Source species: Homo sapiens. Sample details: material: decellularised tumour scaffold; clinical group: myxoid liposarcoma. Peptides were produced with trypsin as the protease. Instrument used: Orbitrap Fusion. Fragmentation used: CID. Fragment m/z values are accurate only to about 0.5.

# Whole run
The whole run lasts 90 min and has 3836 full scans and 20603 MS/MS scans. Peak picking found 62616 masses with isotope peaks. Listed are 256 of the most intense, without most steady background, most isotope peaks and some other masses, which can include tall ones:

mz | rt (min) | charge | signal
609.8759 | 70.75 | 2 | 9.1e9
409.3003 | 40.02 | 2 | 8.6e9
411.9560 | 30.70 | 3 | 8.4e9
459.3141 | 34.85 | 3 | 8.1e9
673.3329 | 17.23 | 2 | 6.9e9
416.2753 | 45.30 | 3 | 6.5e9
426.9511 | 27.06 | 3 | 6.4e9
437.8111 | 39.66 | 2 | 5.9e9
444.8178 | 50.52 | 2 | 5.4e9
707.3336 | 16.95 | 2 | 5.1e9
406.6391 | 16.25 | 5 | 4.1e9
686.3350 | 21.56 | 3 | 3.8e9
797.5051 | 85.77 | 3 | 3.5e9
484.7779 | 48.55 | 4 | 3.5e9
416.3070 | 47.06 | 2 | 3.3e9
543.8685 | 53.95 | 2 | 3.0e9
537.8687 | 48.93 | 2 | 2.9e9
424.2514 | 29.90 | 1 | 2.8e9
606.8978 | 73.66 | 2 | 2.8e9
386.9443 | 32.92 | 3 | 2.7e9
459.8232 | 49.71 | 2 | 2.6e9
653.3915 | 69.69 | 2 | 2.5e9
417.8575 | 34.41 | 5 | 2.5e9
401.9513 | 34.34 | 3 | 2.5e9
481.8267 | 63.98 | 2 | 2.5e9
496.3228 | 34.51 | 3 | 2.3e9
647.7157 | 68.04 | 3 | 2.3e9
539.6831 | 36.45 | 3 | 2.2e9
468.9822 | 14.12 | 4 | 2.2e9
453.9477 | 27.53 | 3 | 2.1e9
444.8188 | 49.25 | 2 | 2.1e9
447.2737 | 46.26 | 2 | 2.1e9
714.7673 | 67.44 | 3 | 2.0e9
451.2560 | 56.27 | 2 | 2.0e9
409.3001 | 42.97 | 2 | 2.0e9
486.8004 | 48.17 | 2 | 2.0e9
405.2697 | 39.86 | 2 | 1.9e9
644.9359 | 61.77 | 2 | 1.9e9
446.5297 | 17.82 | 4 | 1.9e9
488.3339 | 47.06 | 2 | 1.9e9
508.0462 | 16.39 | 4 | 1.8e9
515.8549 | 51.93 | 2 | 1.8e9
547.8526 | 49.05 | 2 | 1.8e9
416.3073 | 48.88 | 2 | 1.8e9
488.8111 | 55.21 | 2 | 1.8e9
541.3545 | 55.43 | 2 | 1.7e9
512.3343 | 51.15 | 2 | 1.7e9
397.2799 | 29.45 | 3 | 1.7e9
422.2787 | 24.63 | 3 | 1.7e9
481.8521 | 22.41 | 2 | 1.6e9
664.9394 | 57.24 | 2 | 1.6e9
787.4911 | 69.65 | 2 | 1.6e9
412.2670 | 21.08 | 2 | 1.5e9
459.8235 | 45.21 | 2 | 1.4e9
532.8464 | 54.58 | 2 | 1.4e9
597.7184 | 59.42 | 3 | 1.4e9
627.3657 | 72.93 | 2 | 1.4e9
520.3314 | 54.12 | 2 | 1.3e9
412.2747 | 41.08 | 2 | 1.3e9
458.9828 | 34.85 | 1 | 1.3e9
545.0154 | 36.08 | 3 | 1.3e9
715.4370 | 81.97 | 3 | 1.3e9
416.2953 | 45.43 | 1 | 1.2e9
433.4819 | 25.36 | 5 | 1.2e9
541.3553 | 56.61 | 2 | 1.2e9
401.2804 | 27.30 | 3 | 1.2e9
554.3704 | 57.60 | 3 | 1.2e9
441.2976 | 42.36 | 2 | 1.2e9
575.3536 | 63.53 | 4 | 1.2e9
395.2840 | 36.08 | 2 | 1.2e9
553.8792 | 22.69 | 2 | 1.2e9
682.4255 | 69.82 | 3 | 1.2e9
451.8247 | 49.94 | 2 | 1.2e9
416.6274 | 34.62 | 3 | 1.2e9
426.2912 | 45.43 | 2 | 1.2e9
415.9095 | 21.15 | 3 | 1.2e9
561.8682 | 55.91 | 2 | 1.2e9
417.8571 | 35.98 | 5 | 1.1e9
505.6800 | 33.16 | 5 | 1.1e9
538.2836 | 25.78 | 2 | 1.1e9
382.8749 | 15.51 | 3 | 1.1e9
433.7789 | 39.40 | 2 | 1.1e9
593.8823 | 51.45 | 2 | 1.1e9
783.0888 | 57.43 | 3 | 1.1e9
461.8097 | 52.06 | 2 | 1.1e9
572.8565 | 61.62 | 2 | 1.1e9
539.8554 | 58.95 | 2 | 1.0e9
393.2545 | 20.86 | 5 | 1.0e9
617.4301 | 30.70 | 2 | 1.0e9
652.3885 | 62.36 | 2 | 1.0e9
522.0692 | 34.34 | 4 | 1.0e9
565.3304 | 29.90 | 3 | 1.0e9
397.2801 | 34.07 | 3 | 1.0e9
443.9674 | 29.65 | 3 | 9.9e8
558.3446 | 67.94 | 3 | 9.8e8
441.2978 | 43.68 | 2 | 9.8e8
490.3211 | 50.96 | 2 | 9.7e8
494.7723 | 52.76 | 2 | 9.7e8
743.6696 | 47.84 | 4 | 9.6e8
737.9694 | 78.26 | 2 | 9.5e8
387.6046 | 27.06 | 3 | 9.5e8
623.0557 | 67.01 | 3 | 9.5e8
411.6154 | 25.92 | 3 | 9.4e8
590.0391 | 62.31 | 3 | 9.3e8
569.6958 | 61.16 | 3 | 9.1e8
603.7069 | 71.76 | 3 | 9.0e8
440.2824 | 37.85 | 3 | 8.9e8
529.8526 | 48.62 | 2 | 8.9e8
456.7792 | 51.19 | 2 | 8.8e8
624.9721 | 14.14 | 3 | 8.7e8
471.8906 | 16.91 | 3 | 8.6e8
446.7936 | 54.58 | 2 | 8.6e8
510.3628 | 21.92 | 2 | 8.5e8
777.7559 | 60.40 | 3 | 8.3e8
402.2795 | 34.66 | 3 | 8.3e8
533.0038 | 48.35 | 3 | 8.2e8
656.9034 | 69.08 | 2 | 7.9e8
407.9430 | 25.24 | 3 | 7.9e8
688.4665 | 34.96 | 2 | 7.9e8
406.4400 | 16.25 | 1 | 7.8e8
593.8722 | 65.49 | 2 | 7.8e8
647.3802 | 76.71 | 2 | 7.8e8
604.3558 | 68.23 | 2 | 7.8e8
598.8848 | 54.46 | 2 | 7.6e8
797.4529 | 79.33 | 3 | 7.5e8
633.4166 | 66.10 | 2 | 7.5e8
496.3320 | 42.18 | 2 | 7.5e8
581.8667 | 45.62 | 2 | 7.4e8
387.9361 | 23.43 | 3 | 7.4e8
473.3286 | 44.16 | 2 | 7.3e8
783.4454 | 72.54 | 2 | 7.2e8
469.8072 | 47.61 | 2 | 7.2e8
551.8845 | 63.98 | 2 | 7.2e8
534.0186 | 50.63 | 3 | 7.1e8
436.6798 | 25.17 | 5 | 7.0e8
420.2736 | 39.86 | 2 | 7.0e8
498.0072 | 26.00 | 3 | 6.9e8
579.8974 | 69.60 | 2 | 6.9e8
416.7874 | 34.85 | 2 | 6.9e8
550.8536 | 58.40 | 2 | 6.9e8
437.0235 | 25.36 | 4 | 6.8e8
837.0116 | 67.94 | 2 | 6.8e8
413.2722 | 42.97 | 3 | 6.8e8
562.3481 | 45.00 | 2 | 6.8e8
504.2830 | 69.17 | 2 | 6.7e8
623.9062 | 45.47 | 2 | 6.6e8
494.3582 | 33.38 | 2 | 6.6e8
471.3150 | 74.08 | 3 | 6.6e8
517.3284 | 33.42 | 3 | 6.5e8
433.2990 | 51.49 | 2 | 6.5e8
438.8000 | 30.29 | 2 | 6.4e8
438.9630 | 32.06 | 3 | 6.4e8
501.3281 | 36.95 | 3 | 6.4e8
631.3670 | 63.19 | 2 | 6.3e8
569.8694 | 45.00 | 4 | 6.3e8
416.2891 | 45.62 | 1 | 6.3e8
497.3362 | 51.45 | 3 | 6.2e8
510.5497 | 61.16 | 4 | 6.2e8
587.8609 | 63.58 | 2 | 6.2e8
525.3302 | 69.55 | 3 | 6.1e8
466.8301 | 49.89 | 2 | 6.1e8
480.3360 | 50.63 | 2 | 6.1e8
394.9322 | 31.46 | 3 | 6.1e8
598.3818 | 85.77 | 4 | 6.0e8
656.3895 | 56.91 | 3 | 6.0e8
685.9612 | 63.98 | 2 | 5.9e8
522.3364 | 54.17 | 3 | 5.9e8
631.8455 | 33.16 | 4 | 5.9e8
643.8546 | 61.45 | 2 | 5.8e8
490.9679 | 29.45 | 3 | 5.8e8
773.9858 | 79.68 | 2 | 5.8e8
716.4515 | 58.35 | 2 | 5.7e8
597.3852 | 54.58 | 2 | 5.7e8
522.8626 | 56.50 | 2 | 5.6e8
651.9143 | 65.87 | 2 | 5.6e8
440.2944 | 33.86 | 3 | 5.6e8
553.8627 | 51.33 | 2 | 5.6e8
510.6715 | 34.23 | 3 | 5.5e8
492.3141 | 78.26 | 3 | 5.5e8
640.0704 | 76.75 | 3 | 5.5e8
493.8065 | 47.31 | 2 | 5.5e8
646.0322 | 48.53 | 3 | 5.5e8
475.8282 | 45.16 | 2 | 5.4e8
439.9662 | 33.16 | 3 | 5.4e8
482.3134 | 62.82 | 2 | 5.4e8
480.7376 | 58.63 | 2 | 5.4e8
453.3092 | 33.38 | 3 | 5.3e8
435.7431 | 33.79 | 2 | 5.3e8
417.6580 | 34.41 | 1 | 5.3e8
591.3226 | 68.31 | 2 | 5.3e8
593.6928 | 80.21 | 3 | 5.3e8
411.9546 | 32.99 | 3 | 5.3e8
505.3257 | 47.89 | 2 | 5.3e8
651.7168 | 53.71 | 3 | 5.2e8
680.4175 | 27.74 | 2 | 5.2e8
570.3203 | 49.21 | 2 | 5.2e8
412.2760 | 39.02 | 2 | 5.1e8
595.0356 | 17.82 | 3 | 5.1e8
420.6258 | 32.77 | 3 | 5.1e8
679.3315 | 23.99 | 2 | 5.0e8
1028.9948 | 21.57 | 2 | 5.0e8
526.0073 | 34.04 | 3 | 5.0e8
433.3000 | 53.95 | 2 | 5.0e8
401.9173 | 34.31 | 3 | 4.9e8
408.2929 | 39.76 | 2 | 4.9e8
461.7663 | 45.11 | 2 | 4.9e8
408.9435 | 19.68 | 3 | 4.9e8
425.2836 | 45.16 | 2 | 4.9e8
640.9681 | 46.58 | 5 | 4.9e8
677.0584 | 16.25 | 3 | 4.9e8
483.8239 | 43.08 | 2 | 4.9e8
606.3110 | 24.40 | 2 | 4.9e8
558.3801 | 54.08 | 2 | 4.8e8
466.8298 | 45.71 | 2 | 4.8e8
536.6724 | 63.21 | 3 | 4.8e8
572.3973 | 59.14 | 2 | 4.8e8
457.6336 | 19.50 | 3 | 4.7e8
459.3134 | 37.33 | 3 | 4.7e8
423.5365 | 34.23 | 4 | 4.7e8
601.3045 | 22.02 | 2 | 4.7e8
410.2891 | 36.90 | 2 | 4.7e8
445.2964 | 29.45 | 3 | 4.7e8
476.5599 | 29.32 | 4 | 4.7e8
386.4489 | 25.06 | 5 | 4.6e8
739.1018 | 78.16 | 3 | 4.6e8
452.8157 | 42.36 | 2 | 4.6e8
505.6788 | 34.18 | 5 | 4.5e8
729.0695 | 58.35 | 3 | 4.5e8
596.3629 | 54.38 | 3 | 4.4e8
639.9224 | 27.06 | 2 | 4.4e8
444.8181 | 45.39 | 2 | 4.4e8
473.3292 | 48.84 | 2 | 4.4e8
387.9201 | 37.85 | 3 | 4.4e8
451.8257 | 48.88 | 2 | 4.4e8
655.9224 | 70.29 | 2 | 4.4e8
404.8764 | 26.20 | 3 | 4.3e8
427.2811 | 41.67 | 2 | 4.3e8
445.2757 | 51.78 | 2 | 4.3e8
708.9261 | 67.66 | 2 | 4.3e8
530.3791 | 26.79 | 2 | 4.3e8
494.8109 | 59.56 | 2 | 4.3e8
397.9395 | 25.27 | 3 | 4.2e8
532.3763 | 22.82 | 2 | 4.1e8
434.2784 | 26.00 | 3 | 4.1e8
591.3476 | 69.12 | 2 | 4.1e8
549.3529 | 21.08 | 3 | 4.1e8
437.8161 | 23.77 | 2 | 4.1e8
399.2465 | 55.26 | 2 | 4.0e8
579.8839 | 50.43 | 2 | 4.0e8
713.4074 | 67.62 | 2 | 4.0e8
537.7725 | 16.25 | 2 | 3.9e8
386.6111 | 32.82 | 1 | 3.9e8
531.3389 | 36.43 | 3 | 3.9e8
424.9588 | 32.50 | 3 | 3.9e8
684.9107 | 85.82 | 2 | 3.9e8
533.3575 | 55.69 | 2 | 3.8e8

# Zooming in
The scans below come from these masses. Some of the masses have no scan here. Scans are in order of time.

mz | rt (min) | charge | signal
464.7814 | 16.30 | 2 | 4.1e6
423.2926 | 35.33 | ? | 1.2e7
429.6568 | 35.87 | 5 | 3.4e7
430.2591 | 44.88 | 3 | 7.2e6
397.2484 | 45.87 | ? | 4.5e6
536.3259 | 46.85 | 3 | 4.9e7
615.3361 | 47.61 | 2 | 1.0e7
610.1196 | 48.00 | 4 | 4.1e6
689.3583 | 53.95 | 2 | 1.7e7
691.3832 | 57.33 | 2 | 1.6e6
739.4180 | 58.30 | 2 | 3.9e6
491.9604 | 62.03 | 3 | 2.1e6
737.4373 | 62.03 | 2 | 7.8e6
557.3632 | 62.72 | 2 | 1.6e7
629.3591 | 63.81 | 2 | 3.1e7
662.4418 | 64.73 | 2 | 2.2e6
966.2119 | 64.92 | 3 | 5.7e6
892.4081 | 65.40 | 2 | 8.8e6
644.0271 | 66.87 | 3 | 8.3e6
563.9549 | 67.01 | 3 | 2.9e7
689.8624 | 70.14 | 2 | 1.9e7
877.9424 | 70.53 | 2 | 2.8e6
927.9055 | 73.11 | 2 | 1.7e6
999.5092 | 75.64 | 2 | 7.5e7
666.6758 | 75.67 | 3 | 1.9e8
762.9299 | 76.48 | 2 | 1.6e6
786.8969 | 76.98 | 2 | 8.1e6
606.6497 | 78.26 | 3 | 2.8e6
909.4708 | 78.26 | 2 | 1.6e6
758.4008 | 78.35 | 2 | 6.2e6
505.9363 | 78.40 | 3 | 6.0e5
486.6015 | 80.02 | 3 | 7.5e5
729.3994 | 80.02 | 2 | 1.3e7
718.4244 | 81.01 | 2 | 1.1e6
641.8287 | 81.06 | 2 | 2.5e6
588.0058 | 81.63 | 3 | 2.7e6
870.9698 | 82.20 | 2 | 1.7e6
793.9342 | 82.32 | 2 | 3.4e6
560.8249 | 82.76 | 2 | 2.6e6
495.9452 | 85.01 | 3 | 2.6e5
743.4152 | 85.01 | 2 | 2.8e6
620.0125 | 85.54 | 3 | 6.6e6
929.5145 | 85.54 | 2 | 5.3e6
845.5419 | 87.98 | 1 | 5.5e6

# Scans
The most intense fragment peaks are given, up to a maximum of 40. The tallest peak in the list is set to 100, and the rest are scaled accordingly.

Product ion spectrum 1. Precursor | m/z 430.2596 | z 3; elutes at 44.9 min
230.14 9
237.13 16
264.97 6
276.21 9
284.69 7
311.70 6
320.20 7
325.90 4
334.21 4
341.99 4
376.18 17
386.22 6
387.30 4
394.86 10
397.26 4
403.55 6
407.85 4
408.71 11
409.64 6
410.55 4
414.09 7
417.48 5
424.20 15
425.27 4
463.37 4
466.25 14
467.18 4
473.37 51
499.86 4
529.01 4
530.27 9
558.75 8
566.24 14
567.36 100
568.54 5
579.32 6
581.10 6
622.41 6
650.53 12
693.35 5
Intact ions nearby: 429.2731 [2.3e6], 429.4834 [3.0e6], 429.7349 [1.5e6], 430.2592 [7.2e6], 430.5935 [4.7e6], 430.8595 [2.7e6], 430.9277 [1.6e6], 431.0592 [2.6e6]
Candidate: (tmt)-RPIAC(mmts)PK(tmt)
Est. probability: 0.99
What each peak is: 376.18 is y1 +K(tmt), 473.37 is y2 +P, 237.13 is y2^2+, 622.41 is y3 +C(mmts), 693.35 is y4 +A, 386.22 is b1 +(tmt)-R, 334.21 is b4^2+ +PIA, 408.71 is b5^2+ +C(mmts), 466.25 is b2-NH3, 424.20 is prec-H2O^3+, 467.18 is b2-NH3 isotope

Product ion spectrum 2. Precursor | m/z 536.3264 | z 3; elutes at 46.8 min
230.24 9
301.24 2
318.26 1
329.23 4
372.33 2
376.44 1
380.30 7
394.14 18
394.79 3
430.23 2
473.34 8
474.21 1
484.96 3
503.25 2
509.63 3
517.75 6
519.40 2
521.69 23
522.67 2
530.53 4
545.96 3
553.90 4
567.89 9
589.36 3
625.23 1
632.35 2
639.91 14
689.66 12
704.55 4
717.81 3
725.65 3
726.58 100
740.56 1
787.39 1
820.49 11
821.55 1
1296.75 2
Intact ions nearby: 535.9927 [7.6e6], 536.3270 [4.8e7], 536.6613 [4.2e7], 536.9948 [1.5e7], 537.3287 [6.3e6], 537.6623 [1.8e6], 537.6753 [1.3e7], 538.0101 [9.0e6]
Candidate: (tmt)-VTK(tmt)PC(mmts)TPK(tmt)
Est. probability: 0.99
What each peak is: 473.34 is y2 +PK(tmt), 820.49 is y5 +PC(mmts)T, 589.36 is y6^2+ +K(tmt), 639.91 is y7^2+ +T, 329.23 is b1 +(tmt)-V, 430.23 is b2 +T, 394.14 is b3^2+ +K(tmt), 517.75 is b5^2+ +PC(mmts), 567.89 is b6^2+ +T, 301.24 is a1, 530.53 is prec-H2O^3+, 474.21 is y2 isotope, 821.55 is y5 isotope

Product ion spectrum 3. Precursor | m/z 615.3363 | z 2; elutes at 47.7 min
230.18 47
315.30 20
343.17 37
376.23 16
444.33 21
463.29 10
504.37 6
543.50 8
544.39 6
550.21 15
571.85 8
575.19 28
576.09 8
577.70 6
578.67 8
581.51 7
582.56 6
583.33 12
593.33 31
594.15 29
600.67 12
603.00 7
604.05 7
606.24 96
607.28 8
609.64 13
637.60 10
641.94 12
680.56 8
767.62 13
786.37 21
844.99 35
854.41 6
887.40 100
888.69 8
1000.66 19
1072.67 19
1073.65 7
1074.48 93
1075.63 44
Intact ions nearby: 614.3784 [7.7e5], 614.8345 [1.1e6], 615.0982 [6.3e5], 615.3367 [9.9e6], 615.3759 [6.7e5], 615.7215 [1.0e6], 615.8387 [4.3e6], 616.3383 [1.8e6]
Candidate: (tmt)-ITC(mmts)SSSK(tmt)
Est. probability: 0.50
Competing matches: (tmt)-LTC(mmts)SSSK(tmt) (prob. 0.50)
Mass alone cannot separate the I and L versions.
What each peak is (top candidate): 376.23 is y1 +K(tmt), 463.29 is y2 +S, 550.21 is y3 +S, 786.37 is y5 +C(mmts)S, 887.40 is y6 +T, 343.17 is b1 +(tmt)-I, 444.33 is b2 +T, 593.33 is b3 +C(mmts), 854.41 is b6 +SSS, 575.19 is b3-H2O, 315.30 is a1, 606.24 is prec-H2O^2+, 576.09 is b3-H2O isotope

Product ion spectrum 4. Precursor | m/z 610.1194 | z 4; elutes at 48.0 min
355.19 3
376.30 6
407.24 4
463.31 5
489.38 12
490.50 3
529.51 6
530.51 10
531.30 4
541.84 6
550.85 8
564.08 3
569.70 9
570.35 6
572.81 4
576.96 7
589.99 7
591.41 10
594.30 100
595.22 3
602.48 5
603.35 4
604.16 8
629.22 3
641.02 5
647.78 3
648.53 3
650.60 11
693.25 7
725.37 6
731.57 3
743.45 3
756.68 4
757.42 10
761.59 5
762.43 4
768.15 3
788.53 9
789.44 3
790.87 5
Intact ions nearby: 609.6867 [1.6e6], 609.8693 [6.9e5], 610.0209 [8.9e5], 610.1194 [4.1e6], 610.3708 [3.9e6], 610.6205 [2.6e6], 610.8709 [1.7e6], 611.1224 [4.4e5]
Candidate: (tmt)-K(tmt)LLQM(ox)QPAQHGEIIK(tmt)
Est. probability: 0.99
What each peak is: 376.30 is y1 +K(tmt), 489.38 is y2 +I, 602.48 is y3 +I, 731.57 is y4 +E, 788.53 is y5 +G, 757.42 is b9^2+, 569.70 is b11^3+ +HG, 650.60 is b13^3+ +EI, 490.50 is y2 isotope, 789.44 is y5 isotope

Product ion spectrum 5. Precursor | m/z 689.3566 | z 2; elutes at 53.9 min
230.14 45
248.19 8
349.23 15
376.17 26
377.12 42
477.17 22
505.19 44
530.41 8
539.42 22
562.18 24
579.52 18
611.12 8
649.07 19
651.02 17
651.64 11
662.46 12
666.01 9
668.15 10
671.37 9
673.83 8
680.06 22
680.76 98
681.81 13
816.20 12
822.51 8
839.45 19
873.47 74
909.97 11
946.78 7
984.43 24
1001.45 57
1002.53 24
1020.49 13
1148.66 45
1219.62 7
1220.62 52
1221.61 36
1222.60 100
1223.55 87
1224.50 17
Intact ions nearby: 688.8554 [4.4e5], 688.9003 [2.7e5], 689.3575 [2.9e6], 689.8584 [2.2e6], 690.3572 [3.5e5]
Candidate: (tmt)-FQGQC(mmts)YK(tmt)
Est. probability: 0.95
What each peak is: 376.17 is y1 +K(tmt), 539.42 is y2 +Y, 816.20 is y4 +QC(mmts), 873.47 is y5 +G, 1001.45 is y6 +Q, 377.12 is b1 +(tmt)-F, 505.19 is b2 +Q, 562.18 is b3 +G, 839.45 is b5 +QC(mmts), 671.37 is y3-NH3, 822.51 is b5-NH3, 349.23 is a1, 477.17 is a2, 662.46 is a4, 984.43 is b6-H2O or y6-NH3, 680.76 is prec-H2O^2+

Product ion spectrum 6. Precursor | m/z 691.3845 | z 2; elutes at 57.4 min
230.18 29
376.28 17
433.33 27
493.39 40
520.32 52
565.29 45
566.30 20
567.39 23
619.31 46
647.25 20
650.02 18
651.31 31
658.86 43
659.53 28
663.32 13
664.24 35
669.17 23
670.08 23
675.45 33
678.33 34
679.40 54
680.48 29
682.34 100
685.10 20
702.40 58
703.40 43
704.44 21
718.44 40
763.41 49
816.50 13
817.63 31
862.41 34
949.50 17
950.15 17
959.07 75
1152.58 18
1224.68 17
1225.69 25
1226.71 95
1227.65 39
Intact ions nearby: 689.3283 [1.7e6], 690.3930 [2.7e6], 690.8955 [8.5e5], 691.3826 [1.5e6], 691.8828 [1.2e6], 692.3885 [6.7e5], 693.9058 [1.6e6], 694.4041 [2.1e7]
Candidate: (tmt)-GC(mmts)EVVVSGK(tmt)
Est. probability: 0.99
What each peak is: 376.28 is y1 +K(tmt), 433.33 is y2 +G, 520.32 is y3 +S, 619.31 is y4 +V, 718.44 is y5 +V, 817.63 is y6 +V, 565.29 is b3 +(tmt)-GC(mmts)E, 664.24 is b4 +V, 763.41 is b5 +V, 862.41 is b6 +V, 949.50 is b7 +S, 682.34 is prec-H2O^2+, 566.30 is b3 isotope

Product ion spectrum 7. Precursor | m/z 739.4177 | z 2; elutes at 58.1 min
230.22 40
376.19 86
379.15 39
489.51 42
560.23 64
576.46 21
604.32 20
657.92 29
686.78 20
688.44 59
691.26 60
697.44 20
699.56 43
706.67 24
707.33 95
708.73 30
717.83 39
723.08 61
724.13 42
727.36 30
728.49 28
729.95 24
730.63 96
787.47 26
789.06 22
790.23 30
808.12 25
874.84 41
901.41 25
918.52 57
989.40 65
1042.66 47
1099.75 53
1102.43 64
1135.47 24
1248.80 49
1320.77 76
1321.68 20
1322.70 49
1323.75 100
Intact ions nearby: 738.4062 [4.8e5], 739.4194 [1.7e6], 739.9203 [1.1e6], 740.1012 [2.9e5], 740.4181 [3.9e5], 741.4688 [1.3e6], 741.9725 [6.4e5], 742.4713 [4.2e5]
Candidate: (tmt)-C(mmts)GPASVQAIK(tmt)
Est. probability: 0.99
What each peak is: 376.19 is y1 +K(tmt), 489.51 is y2 +I, 560.23 is y3 +A, 688.44 is y4 +Q, 787.47 is y5 +V, 1042.66 is y8 +PAS, 1099.75 is y9 +G, 379.15 is b1 +(tmt)-C(mmts), 604.32 is b4 +GPA, 691.26 is b5 +S, 790.23 is b6 +V, 918.52 is b7 +Q, 989.40 is b8 +A, 1102.43 is b9 +I, 901.41 is b7-NH3, 576.46 is a4, 730.63 is prec-H2O^2+

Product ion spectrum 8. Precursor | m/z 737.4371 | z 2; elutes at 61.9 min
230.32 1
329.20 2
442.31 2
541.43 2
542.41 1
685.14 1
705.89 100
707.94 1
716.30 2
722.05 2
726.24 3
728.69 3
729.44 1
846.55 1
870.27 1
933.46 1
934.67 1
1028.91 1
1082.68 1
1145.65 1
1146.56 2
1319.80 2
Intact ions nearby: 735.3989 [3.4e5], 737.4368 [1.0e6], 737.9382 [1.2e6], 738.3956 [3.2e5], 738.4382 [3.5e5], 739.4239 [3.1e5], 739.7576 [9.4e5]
Candidate: (tmt)-VLVSGASM(ox)VLPR
Est. probability: 0.90
What each peak is: 329.20 is b1 +(tmt)-V, 442.31 is b2 +L, 728.69 is prec-H2O^2+

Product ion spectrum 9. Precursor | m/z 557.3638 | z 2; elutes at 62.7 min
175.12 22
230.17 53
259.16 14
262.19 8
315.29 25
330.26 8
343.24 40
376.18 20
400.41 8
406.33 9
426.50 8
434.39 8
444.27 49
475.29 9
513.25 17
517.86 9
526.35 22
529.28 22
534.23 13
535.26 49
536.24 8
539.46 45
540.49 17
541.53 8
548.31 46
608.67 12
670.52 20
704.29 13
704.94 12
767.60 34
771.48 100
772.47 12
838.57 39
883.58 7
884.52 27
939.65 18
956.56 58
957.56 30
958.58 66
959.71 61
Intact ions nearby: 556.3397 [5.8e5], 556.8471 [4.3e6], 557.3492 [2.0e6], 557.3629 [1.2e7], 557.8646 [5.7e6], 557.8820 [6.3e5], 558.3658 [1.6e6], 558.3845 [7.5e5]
Candidate: (tmt)-ITIPIATR
Est. probability: 0.99
What each peak is: 175.12 is y1 +R, 670.52 is y6, 771.48 is y7 +T, 343.24 is b1 +(tmt)-I, 444.27 is b2 +T, 767.60 is b5 +IPI, 838.57 is b6 +A, 939.65 is b7 +T, 259.16 is y2-NH3, 330.26 is y3-NH3, 539.46 is b3-H2O, 315.29 is a1, 529.28 is a3, 548.31 is prec-H2O^2+, 540.49 is b3-H2O isotope, 772.47 is y7 isotope

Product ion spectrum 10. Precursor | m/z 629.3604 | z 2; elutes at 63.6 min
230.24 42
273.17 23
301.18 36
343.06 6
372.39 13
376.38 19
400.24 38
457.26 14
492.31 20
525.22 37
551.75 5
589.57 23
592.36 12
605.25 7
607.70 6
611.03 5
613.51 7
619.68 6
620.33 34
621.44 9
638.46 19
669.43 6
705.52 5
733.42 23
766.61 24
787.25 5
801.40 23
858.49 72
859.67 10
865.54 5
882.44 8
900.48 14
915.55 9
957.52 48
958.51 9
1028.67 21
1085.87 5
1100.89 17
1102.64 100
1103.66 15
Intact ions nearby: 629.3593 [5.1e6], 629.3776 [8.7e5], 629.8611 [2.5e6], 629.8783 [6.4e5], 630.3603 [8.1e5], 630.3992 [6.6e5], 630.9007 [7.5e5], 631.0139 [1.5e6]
Candidate: (tmt)-AVGYIC(mmts)K(tmt)
Est. probability: 0.99
What each peak is: 376.38 is y1 +K(tmt), 525.22 is y2 +C(mmts), 638.46 is y3 +I, 801.40 is y4 +Y, 858.49 is y5 +G, 957.52 is y6 +V, 301.18 is b1 +(tmt)-A, 400.24 is b2 +V, 457.26 is b3 +G, 733.42 is b5 +YI, 882.44 is b6 +C(mmts), 273.17 is a1, 372.39 is a2, 592.36 is a4, 705.52 is a5, 859.67 is y5 isotope, 958.51 is y6 isotope

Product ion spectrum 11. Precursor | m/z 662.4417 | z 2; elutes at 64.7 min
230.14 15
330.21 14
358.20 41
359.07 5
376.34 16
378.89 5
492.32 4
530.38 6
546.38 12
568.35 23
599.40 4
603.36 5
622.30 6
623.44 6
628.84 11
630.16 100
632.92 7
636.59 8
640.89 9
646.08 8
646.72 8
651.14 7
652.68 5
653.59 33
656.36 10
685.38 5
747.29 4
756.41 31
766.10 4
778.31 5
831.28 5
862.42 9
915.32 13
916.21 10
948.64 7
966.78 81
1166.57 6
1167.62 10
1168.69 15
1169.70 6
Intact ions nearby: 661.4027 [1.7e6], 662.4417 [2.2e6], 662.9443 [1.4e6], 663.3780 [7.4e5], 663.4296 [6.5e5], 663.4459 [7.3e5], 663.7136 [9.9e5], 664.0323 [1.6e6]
Candidate: (tmt)-QPLPLGLK(tmt)
Est. probability: 0.80
Competing matches: (tmt)-QPLPLGIK(tmt) (prob. 0.15)
Mass alone cannot separate the I and L versions.
What each peak is (top candidate): 376.34 is y1 +K(tmt), 546.38 is y3 +GL, 756.41 is y5 +PL, 378.89 is y5^2+, 966.78 is y7 +PL, 358.20 is b1 +(tmt)-Q, 568.35 is b3 +PL, 948.64 is b7, 330.21 is a1, 653.59 is prec-H2O^2+, 359.07 is b1 isotope

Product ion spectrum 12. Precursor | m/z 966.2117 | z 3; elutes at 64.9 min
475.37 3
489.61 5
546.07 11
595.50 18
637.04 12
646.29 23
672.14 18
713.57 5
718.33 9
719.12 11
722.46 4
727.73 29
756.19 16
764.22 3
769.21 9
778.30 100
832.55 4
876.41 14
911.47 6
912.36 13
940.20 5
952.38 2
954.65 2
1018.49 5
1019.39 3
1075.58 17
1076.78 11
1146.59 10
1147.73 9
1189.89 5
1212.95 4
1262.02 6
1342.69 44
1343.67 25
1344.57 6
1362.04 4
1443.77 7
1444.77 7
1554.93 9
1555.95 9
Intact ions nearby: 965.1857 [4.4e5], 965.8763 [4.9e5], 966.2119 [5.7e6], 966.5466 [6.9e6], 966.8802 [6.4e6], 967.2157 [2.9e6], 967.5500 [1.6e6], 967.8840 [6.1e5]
Candidate: (tmt)-VK(tmt)QYLVTYTPVAGGETQEVTVR
Est. probability: 0.99
What each peak is: 832.55 is y7, 1018.49 is y9 +GE, 1075.58 is y10 +G, 1146.59 is y11 +A, 1342.69 is y13 +PV, 672.14 is y13^2+, 1443.77 is y14 +T, 722.46 is y14^2+, 489.61 is b4^2+, 546.07 is b5^2+ +L, 1189.89 is b6 +V, 595.50 is b6^2+, 727.73 is b8^2+ +TY, 1554.93 is b9 +T, 778.30 is b9^2+, 876.41 is b11^2+ +PV, 911.47 is b12^2+ +A, 940.20 is b13^2+ +G, 1262.02 is b19^2+, 1362.04 is b21^2+ +TV, 637.04 is b7-H2O^2+, 769.21 is b9-H2O^2+, 1019.39 is y9 isotope, 1076.78 is y10 isotope, 1343.67 is y13 isotope, 1444.77 is y14 isotope, 1555.95 is b9 isotope

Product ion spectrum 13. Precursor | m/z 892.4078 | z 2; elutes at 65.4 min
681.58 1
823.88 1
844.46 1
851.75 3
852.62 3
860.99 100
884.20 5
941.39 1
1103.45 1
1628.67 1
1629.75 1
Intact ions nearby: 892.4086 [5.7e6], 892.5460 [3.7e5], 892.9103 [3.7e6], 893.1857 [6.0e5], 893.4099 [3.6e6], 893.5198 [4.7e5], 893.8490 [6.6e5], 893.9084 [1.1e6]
Candidate: (tmt)-AC(mmts)NC(mmts)NLYGTM(ox)K(tmt)
Est. probability: 0.60
What each peak is: 1103.45 is b7, 884.20 is prec-NH3^2+

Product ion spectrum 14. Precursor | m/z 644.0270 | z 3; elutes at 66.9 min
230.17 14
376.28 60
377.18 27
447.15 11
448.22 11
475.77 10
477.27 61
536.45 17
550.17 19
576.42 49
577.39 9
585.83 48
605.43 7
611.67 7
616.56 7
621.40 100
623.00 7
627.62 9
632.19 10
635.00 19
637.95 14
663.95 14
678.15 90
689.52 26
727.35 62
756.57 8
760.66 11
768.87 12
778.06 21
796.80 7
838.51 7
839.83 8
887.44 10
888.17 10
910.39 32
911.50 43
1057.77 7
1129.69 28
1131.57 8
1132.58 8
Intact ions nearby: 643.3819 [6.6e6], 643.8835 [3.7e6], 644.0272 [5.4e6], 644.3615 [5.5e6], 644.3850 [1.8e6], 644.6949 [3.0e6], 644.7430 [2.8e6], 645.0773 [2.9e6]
Candidate: (tmt)-VQELGHGC(mmts)AALVTK(tmt)
Est. probability: 0.99
What each peak is: 376.28 is y1 +K(tmt), 477.27 is y2 +T, 576.42 is y3 +V, 689.52 is y4 +L, 760.66 is y5 +A, 616.56 is y10^2+, 756.57 is b5, 447.15 is b6^2+ +H, 475.77 is b7^2+ +G, 550.17 is b8^2+ +C(mmts), 585.83 is b9^2+ +A, 621.40 is b10^2+ +A, 678.15 is b11^2+ +L, 727.35 is b12^2+ +V, 778.06 is b13^2+ +T, 663.95 is y11-H2O^2+, 768.87 is b13-H2O^2+, 577.39 is y3 isotope

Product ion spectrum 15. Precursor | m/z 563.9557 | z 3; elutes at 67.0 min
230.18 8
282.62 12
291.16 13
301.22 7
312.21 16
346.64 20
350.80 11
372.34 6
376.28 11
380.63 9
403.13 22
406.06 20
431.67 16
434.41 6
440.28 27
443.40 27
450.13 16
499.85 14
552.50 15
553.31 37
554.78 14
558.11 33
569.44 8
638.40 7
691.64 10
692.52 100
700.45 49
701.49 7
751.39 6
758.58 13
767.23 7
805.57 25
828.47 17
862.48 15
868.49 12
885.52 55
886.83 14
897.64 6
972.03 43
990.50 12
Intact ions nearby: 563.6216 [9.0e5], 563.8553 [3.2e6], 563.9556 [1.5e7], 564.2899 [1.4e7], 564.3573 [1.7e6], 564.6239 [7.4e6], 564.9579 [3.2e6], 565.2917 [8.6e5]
Candidate: (tmt)-AC(mmts)NQLGQFLQHR
Est. probability: 0.99
What each peak is: 312.21 is y2 +HR, 440.28 is y3 +Q, 553.31 is y4 +L, 700.45 is y5 +F, 350.80 is y5^2+, 828.47 is y6 +Q, 885.52 is y7 +G, 443.40 is y7^2+, 499.85 is y8^2+ +L, 376.28 is y9^3+ +Q, 301.22 is b1 +(tmt)-A, 450.13 is b2 +C(mmts), 692.52 is b4 +NQ, 805.57 is b5 +L, 862.48 is b6 +G, 431.67 is b6^2+, 990.50 is b7 +Q, 569.44 is b8^2+ +F, 758.58 is b11^2+ +LQH, 868.49 is y7-NH3, 434.41 is y7-H2O^2+, 558.11 is prec-H2O^3+, 701.49 is y5 isotope

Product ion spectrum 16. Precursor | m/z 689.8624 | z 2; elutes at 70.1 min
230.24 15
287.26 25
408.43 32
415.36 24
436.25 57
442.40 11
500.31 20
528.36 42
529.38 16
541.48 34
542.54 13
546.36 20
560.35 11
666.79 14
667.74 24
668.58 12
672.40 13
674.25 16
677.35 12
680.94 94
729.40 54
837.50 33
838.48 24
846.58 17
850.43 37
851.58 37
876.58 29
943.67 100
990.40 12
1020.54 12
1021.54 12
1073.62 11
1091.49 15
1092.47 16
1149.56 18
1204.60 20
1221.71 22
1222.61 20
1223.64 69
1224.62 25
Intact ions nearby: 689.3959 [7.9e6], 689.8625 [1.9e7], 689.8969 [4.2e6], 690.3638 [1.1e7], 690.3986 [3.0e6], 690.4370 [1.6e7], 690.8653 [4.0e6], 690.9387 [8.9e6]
Candidate: (tmt)-GC(mmts)PPVFNTLR
Est. probability: 0.99
What each peak is: 846.58 is y7, 943.67 is y8 +P, 1092.47 is y9 +C(mmts), 287.26 is b1 +(tmt)-G, 436.25 is b2 +C(mmts), 729.40 is b5 +PPV, 876.58 is b6 +F, 990.40 is b7 +N, 1091.49 is b8 +T, 1204.60 is b9 +L, 1073.62 is b8-H2O, 408.43 is a2, 680.94 is prec-H2O^2+

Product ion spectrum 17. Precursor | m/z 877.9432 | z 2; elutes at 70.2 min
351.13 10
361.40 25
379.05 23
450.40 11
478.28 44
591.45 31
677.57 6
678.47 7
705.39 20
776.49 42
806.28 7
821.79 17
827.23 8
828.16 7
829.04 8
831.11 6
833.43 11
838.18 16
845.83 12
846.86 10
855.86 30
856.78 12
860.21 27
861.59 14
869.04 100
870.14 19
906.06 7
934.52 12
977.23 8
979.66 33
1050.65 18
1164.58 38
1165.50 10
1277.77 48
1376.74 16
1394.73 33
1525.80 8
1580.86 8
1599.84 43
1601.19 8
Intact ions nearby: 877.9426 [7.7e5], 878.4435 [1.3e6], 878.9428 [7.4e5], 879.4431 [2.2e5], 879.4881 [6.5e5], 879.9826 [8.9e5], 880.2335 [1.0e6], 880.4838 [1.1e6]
Candidate: (tmt)-C(mmts)VINATGPFTDSVR
Est. probability: 0.99
What each peak is: 361.40 is y3 +SVR, 979.66 is y9, 1050.65 is y10 +A, 1164.58 is y11 +N, 1277.77 is y12 +I, 1376.74 is y13 +V, 379.05 is b1 +(tmt)-C(mmts), 478.28 is b2 +V, 591.45 is b3 +I, 705.39 is b4 +N, 776.49 is b5 +A, 934.52 is b7 +TG, 1394.73 is b11, 1580.86 is b13 +SV, 351.13 is a1, 450.40 is a2, 677.57 is a4, 869.04 is prec-H2O^2+, 1165.50 is y11 isotope

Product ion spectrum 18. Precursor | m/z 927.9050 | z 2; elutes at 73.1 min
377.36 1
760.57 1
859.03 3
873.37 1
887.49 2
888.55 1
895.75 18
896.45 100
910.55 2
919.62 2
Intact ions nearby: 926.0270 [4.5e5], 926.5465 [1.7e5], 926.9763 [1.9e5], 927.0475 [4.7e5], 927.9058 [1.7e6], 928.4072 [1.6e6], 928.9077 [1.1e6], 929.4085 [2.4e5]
Candidate: (tmt)-FSC(mmts)M(ox)C(mmts)PQGYQVVR
Est. probability: 0.60
What each peak is: none made

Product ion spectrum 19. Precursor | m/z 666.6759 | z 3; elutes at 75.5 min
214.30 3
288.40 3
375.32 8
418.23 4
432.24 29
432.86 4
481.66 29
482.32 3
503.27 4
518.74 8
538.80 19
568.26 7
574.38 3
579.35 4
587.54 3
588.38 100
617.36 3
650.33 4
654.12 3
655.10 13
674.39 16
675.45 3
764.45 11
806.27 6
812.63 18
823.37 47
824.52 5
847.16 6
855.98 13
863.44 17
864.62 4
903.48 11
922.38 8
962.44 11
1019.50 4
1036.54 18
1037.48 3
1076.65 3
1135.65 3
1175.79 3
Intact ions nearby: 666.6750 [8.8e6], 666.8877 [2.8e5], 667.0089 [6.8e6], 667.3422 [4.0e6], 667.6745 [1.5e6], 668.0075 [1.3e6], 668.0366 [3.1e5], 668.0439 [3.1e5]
Candidate: (tmt)-TTFANVVNVC(mmts)GNQSIR
Est. probability: 0.99
What each peak is: 375.32 is y3 +SIR, 503.27 is y4 +Q, 617.36 is y5 +N, 674.39 is y6 +G, 823.37 is y7 +C(mmts), 922.38 is y8 +V, 1036.54 is y9 +N, 518.74 is y9^2+, 1135.65 is y10 +V, 568.26 is y10^2+, 432.24 is b2 +(tmt)-TT, 579.35 is b3 +F, 650.33 is b4 +A, 764.45 is b5 +N, 863.44 is b6 +V, 962.44 is b7 +V, 1076.65 is b8 +N, 538.80 is b8^2+, 1175.79 is b9 +V, 588.38 is b9^2+, 812.63 is b13^2+, 855.98 is b14^2+ +S, 806.27 is y7-NH3, 1019.50 is y9-NH3, 903.48 is b15-H2O^2+, 675.45 is y6 isotope, 824.52 is y7 isotope, 864.62 is b6 isotope, 1037.48 is y9 isotope

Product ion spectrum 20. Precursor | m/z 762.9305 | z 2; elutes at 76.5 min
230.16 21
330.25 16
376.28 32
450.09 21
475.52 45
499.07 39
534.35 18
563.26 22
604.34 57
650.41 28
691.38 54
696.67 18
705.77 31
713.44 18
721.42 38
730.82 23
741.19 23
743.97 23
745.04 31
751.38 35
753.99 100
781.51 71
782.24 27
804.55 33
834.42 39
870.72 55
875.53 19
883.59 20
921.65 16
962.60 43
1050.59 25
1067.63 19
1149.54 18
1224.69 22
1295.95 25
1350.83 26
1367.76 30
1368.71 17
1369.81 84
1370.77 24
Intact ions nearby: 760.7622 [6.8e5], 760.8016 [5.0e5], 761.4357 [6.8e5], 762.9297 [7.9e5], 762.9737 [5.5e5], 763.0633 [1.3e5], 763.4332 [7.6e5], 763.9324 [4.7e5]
Candidate: (tmt)-AC(mmts)LSALSEVK(tmt)
Est. probability: 0.99
What each peak is: 376.28 is y1 +K(tmt), 475.52 is y2 +V, 604.34 is y3 +E, 691.38 is y4 +S, 804.55 is y5 +L, 875.53 is y6 +A, 962.60 is y7 +S, 1224.69 is y9 +C(mmts)L, 563.26 is b3 +(tmt)-AC(mmts)L, 650.41 is b4 +S, 721.42 is b5 +A, 834.42 is b6 +L, 921.65 is b7 +S, 1050.59 is b8 +E, 1149.54 is b9 +V, 753.99 is prec-H2O^2+

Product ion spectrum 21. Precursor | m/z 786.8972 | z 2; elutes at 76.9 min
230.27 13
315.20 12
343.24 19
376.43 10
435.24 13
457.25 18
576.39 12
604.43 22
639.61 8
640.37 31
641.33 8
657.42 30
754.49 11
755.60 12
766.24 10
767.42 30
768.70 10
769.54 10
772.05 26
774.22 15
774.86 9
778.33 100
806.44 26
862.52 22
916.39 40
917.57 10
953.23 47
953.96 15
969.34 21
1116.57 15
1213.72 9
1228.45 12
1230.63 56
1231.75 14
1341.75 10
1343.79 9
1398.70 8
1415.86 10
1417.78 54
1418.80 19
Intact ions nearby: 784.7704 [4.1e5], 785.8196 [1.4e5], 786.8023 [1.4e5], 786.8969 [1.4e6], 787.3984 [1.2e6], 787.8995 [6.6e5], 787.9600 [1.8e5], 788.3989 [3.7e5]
Candidate: (tmt)-INFYC(mmts)PGSALGR
Est. probability: 0.99
What each peak is: 657.42 is y7, 806.44 is y8 +C(mmts), 969.34 is y9 +Y, 1116.57 is y10 +F, 1230.63 is y11 +N, 343.24 is b1 +(tmt)-I, 457.25 is b2 +N, 604.43 is b3 +F, 767.42 is b4 +Y, 916.39 is b5 +C(mmts), 1228.45 is b9, 1341.75 is b10 +L, 1398.70 is b11 +G, 640.37 is y7-NH3, 315.20 is a1, 576.39 is a3, 641.33 is y7-NH3 isotope, 917.57 is b5 isotope, 1231.75 is y11 isotope

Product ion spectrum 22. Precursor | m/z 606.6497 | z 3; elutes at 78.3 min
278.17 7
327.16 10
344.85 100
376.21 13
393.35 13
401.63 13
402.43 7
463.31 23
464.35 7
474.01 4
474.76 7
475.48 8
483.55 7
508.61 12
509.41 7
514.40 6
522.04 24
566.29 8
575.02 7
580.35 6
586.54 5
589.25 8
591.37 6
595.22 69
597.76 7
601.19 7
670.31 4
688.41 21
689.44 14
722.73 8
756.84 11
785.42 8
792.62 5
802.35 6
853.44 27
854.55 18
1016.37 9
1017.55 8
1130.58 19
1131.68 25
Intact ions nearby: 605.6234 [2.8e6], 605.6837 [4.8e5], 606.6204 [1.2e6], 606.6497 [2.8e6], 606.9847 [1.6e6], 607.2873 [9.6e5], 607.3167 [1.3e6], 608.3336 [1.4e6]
Candidate: (tmt)-LFC(mmts)DVYNPQSK(tmt)
Est. probability: 0.99
What each peak is: 376.21 is y1 +K(tmt), 463.31 is y2 +S, 591.37 is y3 +Q, 688.41 is y4 +P, 344.85 is y4^2+, 802.35 is y5 +N, 401.63 is y5^2+, 483.55 is y6^2+ +Y, 853.44 is b5, 1016.37 is b6 +Y, 508.61 is b6^2+, 1130.58 is b7 +N, 785.42 is y5-NH3, 464.35 is y2 isotope, 854.55 is b5 isotope

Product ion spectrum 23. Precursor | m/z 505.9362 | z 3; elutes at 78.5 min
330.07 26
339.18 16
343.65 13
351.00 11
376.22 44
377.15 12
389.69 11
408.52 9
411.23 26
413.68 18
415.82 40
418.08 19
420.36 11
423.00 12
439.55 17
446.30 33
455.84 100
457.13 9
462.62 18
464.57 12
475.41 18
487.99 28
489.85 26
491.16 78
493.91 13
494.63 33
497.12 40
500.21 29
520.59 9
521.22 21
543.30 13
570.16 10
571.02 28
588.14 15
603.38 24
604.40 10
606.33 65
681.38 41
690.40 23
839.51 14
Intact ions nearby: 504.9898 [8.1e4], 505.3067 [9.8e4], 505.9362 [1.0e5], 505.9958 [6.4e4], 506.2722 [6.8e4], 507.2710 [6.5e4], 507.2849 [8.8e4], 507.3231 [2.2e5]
Candidate: (tmt)-FILSC(mmts)ADDK(tmt)
Est. probability: 0.99
What each peak is: 376.22 is y1 +K(tmt), 491.16 is y2 +D, 606.33 is y3 +D, 339.18 is y4^2+ +A, 413.68 is y5^2+ +C(mmts), 457.13 is y6^2+ +S, 570.16 is y8^2+ +IL, 603.38 is b3 +(tmt)-FIL, 690.40 is b4 +S, 839.51 is b5 +C(mmts), 420.36 is b5^2+, 455.84 is b6^2+ +A, 571.02 is b8^2+ +DD, 411.23 is b5-H2O^2+, 500.21 is prec-H2O^3+, 604.40 is b3 isotope

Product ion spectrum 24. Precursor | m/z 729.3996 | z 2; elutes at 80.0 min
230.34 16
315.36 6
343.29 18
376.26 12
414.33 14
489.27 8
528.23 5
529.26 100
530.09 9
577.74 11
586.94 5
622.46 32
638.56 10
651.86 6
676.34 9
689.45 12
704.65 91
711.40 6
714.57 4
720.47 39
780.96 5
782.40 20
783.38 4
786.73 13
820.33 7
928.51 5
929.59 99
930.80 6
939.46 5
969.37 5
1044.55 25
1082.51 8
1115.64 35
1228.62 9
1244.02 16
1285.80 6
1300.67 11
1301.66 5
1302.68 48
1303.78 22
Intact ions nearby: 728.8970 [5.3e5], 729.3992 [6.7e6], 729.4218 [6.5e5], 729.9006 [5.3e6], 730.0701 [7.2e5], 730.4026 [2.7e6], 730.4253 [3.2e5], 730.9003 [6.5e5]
Candidate: (tmt)-LADFGSC(mmts)LK(tmt)
Est. probability: 0.99
What each peak is: 376.26 is y1 +K(tmt), 489.27 is y2 +L, 638.56 is y3 +C(mmts), 782.40 is y5 +GS, 929.59 is y6 +F, 1044.55 is y7 +D, 1115.64 is y8 +A, 343.29 is b1 +(tmt)-L, 414.33 is b2 +A, 529.26 is b3 +D, 676.34 is b4 +F, 820.33 is b6 +GS, 969.37 is b7 +C(mmts), 1082.51 is b8 +L, 315.36 is a1, 720.47 is prec-H2O^2+, 530.09 is b3 isotope, 783.38 is y5 isotope

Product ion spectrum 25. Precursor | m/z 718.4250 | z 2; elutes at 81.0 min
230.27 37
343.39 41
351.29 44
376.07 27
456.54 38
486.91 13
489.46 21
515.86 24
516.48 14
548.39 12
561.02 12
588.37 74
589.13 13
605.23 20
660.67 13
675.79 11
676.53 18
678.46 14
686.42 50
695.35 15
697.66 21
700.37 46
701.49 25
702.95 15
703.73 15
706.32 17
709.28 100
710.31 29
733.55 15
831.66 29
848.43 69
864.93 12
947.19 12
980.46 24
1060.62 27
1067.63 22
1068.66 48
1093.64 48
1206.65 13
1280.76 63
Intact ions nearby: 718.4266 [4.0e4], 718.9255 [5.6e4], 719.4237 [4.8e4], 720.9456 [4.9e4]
Candidate: (tmt)-LLC(mmts)GADVLK(tmt)
Est. probability: 0.99
What each peak is: 376.07 is y1 +K(tmt), 489.46 is y2 +L, 588.37 is y3 +V, 703.73 is y4 +D, 831.66 is y6 +GA, 980.46 is y7 +C(mmts), 1093.64 is y8 +L, 343.39 is b1 +(tmt)-L, 456.54 is b2 +L, 605.23 is b3 +C(mmts), 733.55 is b5 +GA, 848.43 is b6 +D, 1060.62 is b8 +VL, 709.28 is prec-H2O^2+

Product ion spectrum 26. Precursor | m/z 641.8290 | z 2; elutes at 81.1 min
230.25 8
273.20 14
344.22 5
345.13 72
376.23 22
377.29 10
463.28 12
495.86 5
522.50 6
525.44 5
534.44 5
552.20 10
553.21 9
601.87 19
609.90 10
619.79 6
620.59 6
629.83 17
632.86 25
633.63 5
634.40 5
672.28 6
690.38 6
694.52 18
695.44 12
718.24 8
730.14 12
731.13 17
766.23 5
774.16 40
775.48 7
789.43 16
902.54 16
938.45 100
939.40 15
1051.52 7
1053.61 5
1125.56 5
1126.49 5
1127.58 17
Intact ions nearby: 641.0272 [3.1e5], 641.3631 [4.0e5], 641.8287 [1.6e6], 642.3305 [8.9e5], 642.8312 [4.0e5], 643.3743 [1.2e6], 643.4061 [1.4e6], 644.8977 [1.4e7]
Candidate: (tmt)-DPFTVIC(mmts)GR
Est. probability: 0.99
What each peak is: 694.52 is y6, 938.45 is y8 +PF, 345.13 is b1 +(tmt)-D, 690.38 is b4 +PFT, 789.43 is b5 +V, 902.54 is b6 +I, 1051.52 is b7 +C(mmts), 672.28 is b4-H2O, 632.86 is prec-H2O^2+, 939.40 is y8 isotope

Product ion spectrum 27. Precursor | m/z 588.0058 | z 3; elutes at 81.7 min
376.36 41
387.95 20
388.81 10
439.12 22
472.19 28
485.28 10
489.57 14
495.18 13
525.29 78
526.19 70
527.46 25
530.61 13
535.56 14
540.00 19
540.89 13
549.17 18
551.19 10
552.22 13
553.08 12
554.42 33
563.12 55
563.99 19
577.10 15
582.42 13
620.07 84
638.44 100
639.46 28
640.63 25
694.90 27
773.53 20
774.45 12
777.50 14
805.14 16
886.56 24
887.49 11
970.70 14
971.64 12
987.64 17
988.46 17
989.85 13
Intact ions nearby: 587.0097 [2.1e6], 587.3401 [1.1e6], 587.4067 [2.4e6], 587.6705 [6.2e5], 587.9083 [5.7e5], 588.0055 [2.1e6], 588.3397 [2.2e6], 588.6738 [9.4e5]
Candidate: (tmt)-LTSELITHIC(mmts)K(tmt)
Est. probability: 0.99
What each peak is: 376.36 is y1 +K(tmt), 525.29 is y2 +C(mmts), 638.44 is y3 +I, 439.12 is y5^2+ +TH, 773.53 is b5, 886.56 is b6 +I, 987.64 is b7 +T, 563.12 is b8^2+ +H, 639.46 is y3 isotope, 774.45 is b5 isotope, 887.49 is b6 isotope

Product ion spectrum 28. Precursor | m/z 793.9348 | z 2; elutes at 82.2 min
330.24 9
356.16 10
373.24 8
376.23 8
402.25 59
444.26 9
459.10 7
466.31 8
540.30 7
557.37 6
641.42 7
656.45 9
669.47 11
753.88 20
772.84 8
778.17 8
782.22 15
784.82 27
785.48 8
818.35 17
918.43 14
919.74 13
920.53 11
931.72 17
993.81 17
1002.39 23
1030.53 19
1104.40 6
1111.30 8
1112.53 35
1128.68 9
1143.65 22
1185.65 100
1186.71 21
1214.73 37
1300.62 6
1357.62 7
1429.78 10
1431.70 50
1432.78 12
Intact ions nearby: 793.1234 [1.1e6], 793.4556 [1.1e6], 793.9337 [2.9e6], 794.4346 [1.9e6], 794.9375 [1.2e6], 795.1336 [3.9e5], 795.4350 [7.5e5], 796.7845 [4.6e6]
Candidate: (tmt)-GDGPIC(mmts)LVLAPTR
Est. probability: 0.99
What each peak is: 373.24 is y3 +PTR, 444.26 is y4 +A, 557.37 is y5 +L, 656.45 is y6 +V, 918.43 is y8 +C(mmts)L, 1128.68 is y10 +PI, 1185.65 is y11 +G, 1300.62 is y12 +D, 402.25 is b2 +(tmt)-GD, 669.47 is b5 +GPI, 818.35 is b6 +C(mmts), 1030.53 is b8 +LV, 1143.65 is b9 +L, 1214.73 is b10 +A, 356.16 is y3-NH3, 540.30 is y5-NH3, 376.23 is y7-H2O^2+, 641.42 is a5, 784.82 is prec-H2O^2+, 1186.71 is y11 isotope

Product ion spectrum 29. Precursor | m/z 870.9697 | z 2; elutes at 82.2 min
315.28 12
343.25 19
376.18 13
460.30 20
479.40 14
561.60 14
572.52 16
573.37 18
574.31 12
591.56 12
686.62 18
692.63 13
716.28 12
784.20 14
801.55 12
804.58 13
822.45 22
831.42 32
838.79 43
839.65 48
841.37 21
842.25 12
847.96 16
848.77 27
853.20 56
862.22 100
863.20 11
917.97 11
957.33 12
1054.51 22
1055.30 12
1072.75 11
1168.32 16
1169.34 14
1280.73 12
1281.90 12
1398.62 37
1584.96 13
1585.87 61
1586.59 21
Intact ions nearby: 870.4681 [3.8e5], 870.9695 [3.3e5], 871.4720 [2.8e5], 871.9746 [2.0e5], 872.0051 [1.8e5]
Candidate: (tmt)-TELLNVC(mmts)MNAK(tmt) via the M+1 peak
Est. probability: 0.85
What each peak is: 376.18 is y1 +K(tmt), 841.37 is y5, 1054.51 is y7 +NV, 1280.73 is y9 +LL, 460.30 is b2 +(tmt)-TE, 573.37 is b3 +L, 686.62 is b4 +L, 842.25 is y5 isotope

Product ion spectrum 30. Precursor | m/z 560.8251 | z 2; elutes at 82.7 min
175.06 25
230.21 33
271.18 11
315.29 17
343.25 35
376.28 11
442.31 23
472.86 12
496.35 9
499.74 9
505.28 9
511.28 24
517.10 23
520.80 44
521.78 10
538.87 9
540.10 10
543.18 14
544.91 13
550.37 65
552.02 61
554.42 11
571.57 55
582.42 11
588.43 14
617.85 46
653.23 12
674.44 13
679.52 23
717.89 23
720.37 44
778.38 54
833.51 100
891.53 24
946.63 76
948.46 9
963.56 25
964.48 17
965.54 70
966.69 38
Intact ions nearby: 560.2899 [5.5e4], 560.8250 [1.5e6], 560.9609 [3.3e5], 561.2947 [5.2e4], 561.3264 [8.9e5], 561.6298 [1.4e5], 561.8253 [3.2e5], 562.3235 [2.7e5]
Candidate: (tmt)-LVEC(mmts)LLR
Est. probability: 0.99
What each peak is: 175.06 is y1 +R, 550.37 is y4 +C(mmts)LL, 679.52 is y5 +E, 778.38 is y6 +V, 343.25 is b1 +(tmt)-L, 442.31 is b2 +V, 571.57 is b3 +E, 720.37 is b4 +C(mmts), 833.51 is b5 +L, 946.63 is b6 +L, 271.18 is y2-NH3, 315.29 is a1, 552.02 is prec-H2O^2+

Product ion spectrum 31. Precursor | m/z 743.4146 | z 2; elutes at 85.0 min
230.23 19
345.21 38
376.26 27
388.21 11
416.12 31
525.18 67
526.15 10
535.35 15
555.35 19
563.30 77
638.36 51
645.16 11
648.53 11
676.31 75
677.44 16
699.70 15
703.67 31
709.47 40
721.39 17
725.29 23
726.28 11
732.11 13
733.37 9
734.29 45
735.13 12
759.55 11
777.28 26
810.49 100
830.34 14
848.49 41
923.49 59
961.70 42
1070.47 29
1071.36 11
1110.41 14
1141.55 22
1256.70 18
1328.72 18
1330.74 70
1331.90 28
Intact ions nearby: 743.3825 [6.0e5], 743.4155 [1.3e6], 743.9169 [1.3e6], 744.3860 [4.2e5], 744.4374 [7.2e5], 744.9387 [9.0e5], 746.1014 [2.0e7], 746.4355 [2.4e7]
Candidate: (tmt)-DAFITAIC(mmts)K(tmt)
Est. probability: 0.99
What each peak is: 376.26 is y1 +K(tmt), 525.18 is y2 +C(mmts), 638.36 is y3 +I, 709.47 is y4 +A, 810.49 is y5 +T, 923.49 is y6 +I, 1070.47 is y7 +F, 1141.55 is y8 +A, 345.21 is b1 +(tmt)-D, 416.12 is b2 +A, 563.30 is b3 +F, 676.31 is b4 +I, 777.28 is b5 +T, 848.49 is b6 +A, 961.70 is b7 +I, 1110.41 is b8 +C(mmts), 759.55 is b5-H2O, 830.34 is b6-H2O, 388.21 is a2, 535.35 is a3, 734.29 is prec-H2O^2+, 526.15 is y2 isotope, 677.44 is b4 isotope, 1071.36 is y7 isotope

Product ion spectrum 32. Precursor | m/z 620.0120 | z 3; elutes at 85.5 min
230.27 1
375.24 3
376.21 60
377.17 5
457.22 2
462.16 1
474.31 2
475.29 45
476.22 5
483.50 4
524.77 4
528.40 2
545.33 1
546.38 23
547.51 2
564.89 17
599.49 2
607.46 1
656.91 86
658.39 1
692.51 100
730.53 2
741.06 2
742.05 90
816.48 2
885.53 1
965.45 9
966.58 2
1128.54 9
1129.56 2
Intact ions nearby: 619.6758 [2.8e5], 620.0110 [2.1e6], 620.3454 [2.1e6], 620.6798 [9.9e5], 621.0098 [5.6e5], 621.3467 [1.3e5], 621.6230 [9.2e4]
Candidate: (tmt)-LGSTDLC(mmts)YIAAVK(tmt)
Est. probability: 0.99
What each peak is: 376.21 is y1 +K(tmt), 475.29 is y2 +V, 546.38 is y3 +A, 730.53 is y5 +IA, 816.48 is b6, 965.45 is b7 +C(mmts), 483.50 is b7^2+, 1128.54 is b8 +Y, 564.89 is b8^2+, 656.91 is b10^2+ +IA, 692.51 is b11^2+ +A, 742.05 is b12^2+ +V, 528.40 is y3-H2O, 474.31 is b7-H2O^2+, 377.17 is y1 isotope, 476.22 is y2 isotope, 547.51 is y3 isotope, 966.58 is b7 isotope, 1129.56 is b8 isotope

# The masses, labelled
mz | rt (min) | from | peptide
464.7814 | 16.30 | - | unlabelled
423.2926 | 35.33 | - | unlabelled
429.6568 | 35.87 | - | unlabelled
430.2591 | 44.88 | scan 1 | (tmt)-RPIAC(mmts)PK(tmt)
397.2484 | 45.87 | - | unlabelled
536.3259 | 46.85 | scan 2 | (tmt)-VTK(tmt)PC(mmts)TPK(tmt)
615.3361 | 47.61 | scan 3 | (tmt)-ITC(mmts)SSSK(tmt) (I or L uncertain)
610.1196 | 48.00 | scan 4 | (tmt)-K(tmt)LLQM(ox)QPAQHGEIIK(tmt)
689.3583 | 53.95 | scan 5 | (tmt)-FQGQC(mmts)YK(tmt)
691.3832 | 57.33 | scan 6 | (tmt)-GC(mmts)EVVVSGK(tmt)
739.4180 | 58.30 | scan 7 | (tmt)-C(mmts)GPASVQAIK(tmt)
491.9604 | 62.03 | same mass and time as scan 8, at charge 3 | (tmt)-VLVSGASM(ox)VLPR
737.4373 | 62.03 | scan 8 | (tmt)-VLVSGASM(ox)VLPR
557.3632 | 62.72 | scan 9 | (tmt)-ITIPIATR
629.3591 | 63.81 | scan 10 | (tmt)-AVGYIC(mmts)K(tmt)
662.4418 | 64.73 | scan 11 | (tmt)-QPLPLGLK(tmt) (I or L uncertain)
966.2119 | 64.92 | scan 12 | (tmt)-VK(tmt)QYLVTYTPVAGGETQEVTVR
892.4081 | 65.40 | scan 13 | (tmt)-AC(mmts)NC(mmts)NLYGTM(ox)K(tmt) (uncertain)
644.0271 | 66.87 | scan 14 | (tmt)-VQELGHGC(mmts)AALVTK(tmt)
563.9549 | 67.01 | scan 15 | (tmt)-AC(mmts)NQLGQFLQHR
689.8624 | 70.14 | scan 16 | (tmt)-GC(mmts)PPVFNTLR
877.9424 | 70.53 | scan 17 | (tmt)-C(mmts)VINATGPFTDSVR
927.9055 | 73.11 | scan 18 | (tmt)-FSC(mmts)M(ox)C(mmts)PQGYQVVR (uncertain)
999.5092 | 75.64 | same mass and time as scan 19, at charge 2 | (tmt)-TTFANVVNVC(mmts)GNQSIR
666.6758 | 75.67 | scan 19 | (tmt)-TTFANVVNVC(mmts)GNQSIR
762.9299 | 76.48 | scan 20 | (tmt)-AC(mmts)LSALSEVK(tmt)
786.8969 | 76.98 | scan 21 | (tmt)-INFYC(mmts)PGSALGR
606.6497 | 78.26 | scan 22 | (tmt)-LFC(mmts)DVYNPQSK(tmt)
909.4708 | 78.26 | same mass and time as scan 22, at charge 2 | (tmt)-LFC(mmts)DVYNPQSK(tmt)
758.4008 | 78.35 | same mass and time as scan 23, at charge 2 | (tmt)-FILSC(mmts)ADDK(tmt)
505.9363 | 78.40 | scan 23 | (tmt)-FILSC(mmts)ADDK(tmt)
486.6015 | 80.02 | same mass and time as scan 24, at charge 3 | (tmt)-LADFGSC(mmts)LK(tmt)
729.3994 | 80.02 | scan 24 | (tmt)-LADFGSC(mmts)LK(tmt)
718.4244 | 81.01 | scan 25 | (tmt)-LLC(mmts)GADVLK(tmt)
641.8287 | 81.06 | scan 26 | (tmt)-DPFTVIC(mmts)GR
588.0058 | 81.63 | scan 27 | (tmt)-LTSELITHIC(mmts)K(tmt)
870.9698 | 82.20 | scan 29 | (tmt)-TELLNVC(mmts)MNAK(tmt) via the M+1 peak
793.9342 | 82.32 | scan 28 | (tmt)-GDGPIC(mmts)LVLAPTR
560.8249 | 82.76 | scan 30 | (tmt)-LVEC(mmts)LLR
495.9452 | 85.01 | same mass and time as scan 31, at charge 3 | (tmt)-DAFITAIC(mmts)K(tmt)
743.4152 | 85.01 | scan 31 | (tmt)-DAFITAIC(mmts)K(tmt)
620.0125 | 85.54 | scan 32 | (tmt)-LGSTDLC(mmts)YIAAVK(tmt)
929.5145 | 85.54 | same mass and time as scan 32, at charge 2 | (tmt)-LGSTDLC(mmts)YIAAVK(tmt)
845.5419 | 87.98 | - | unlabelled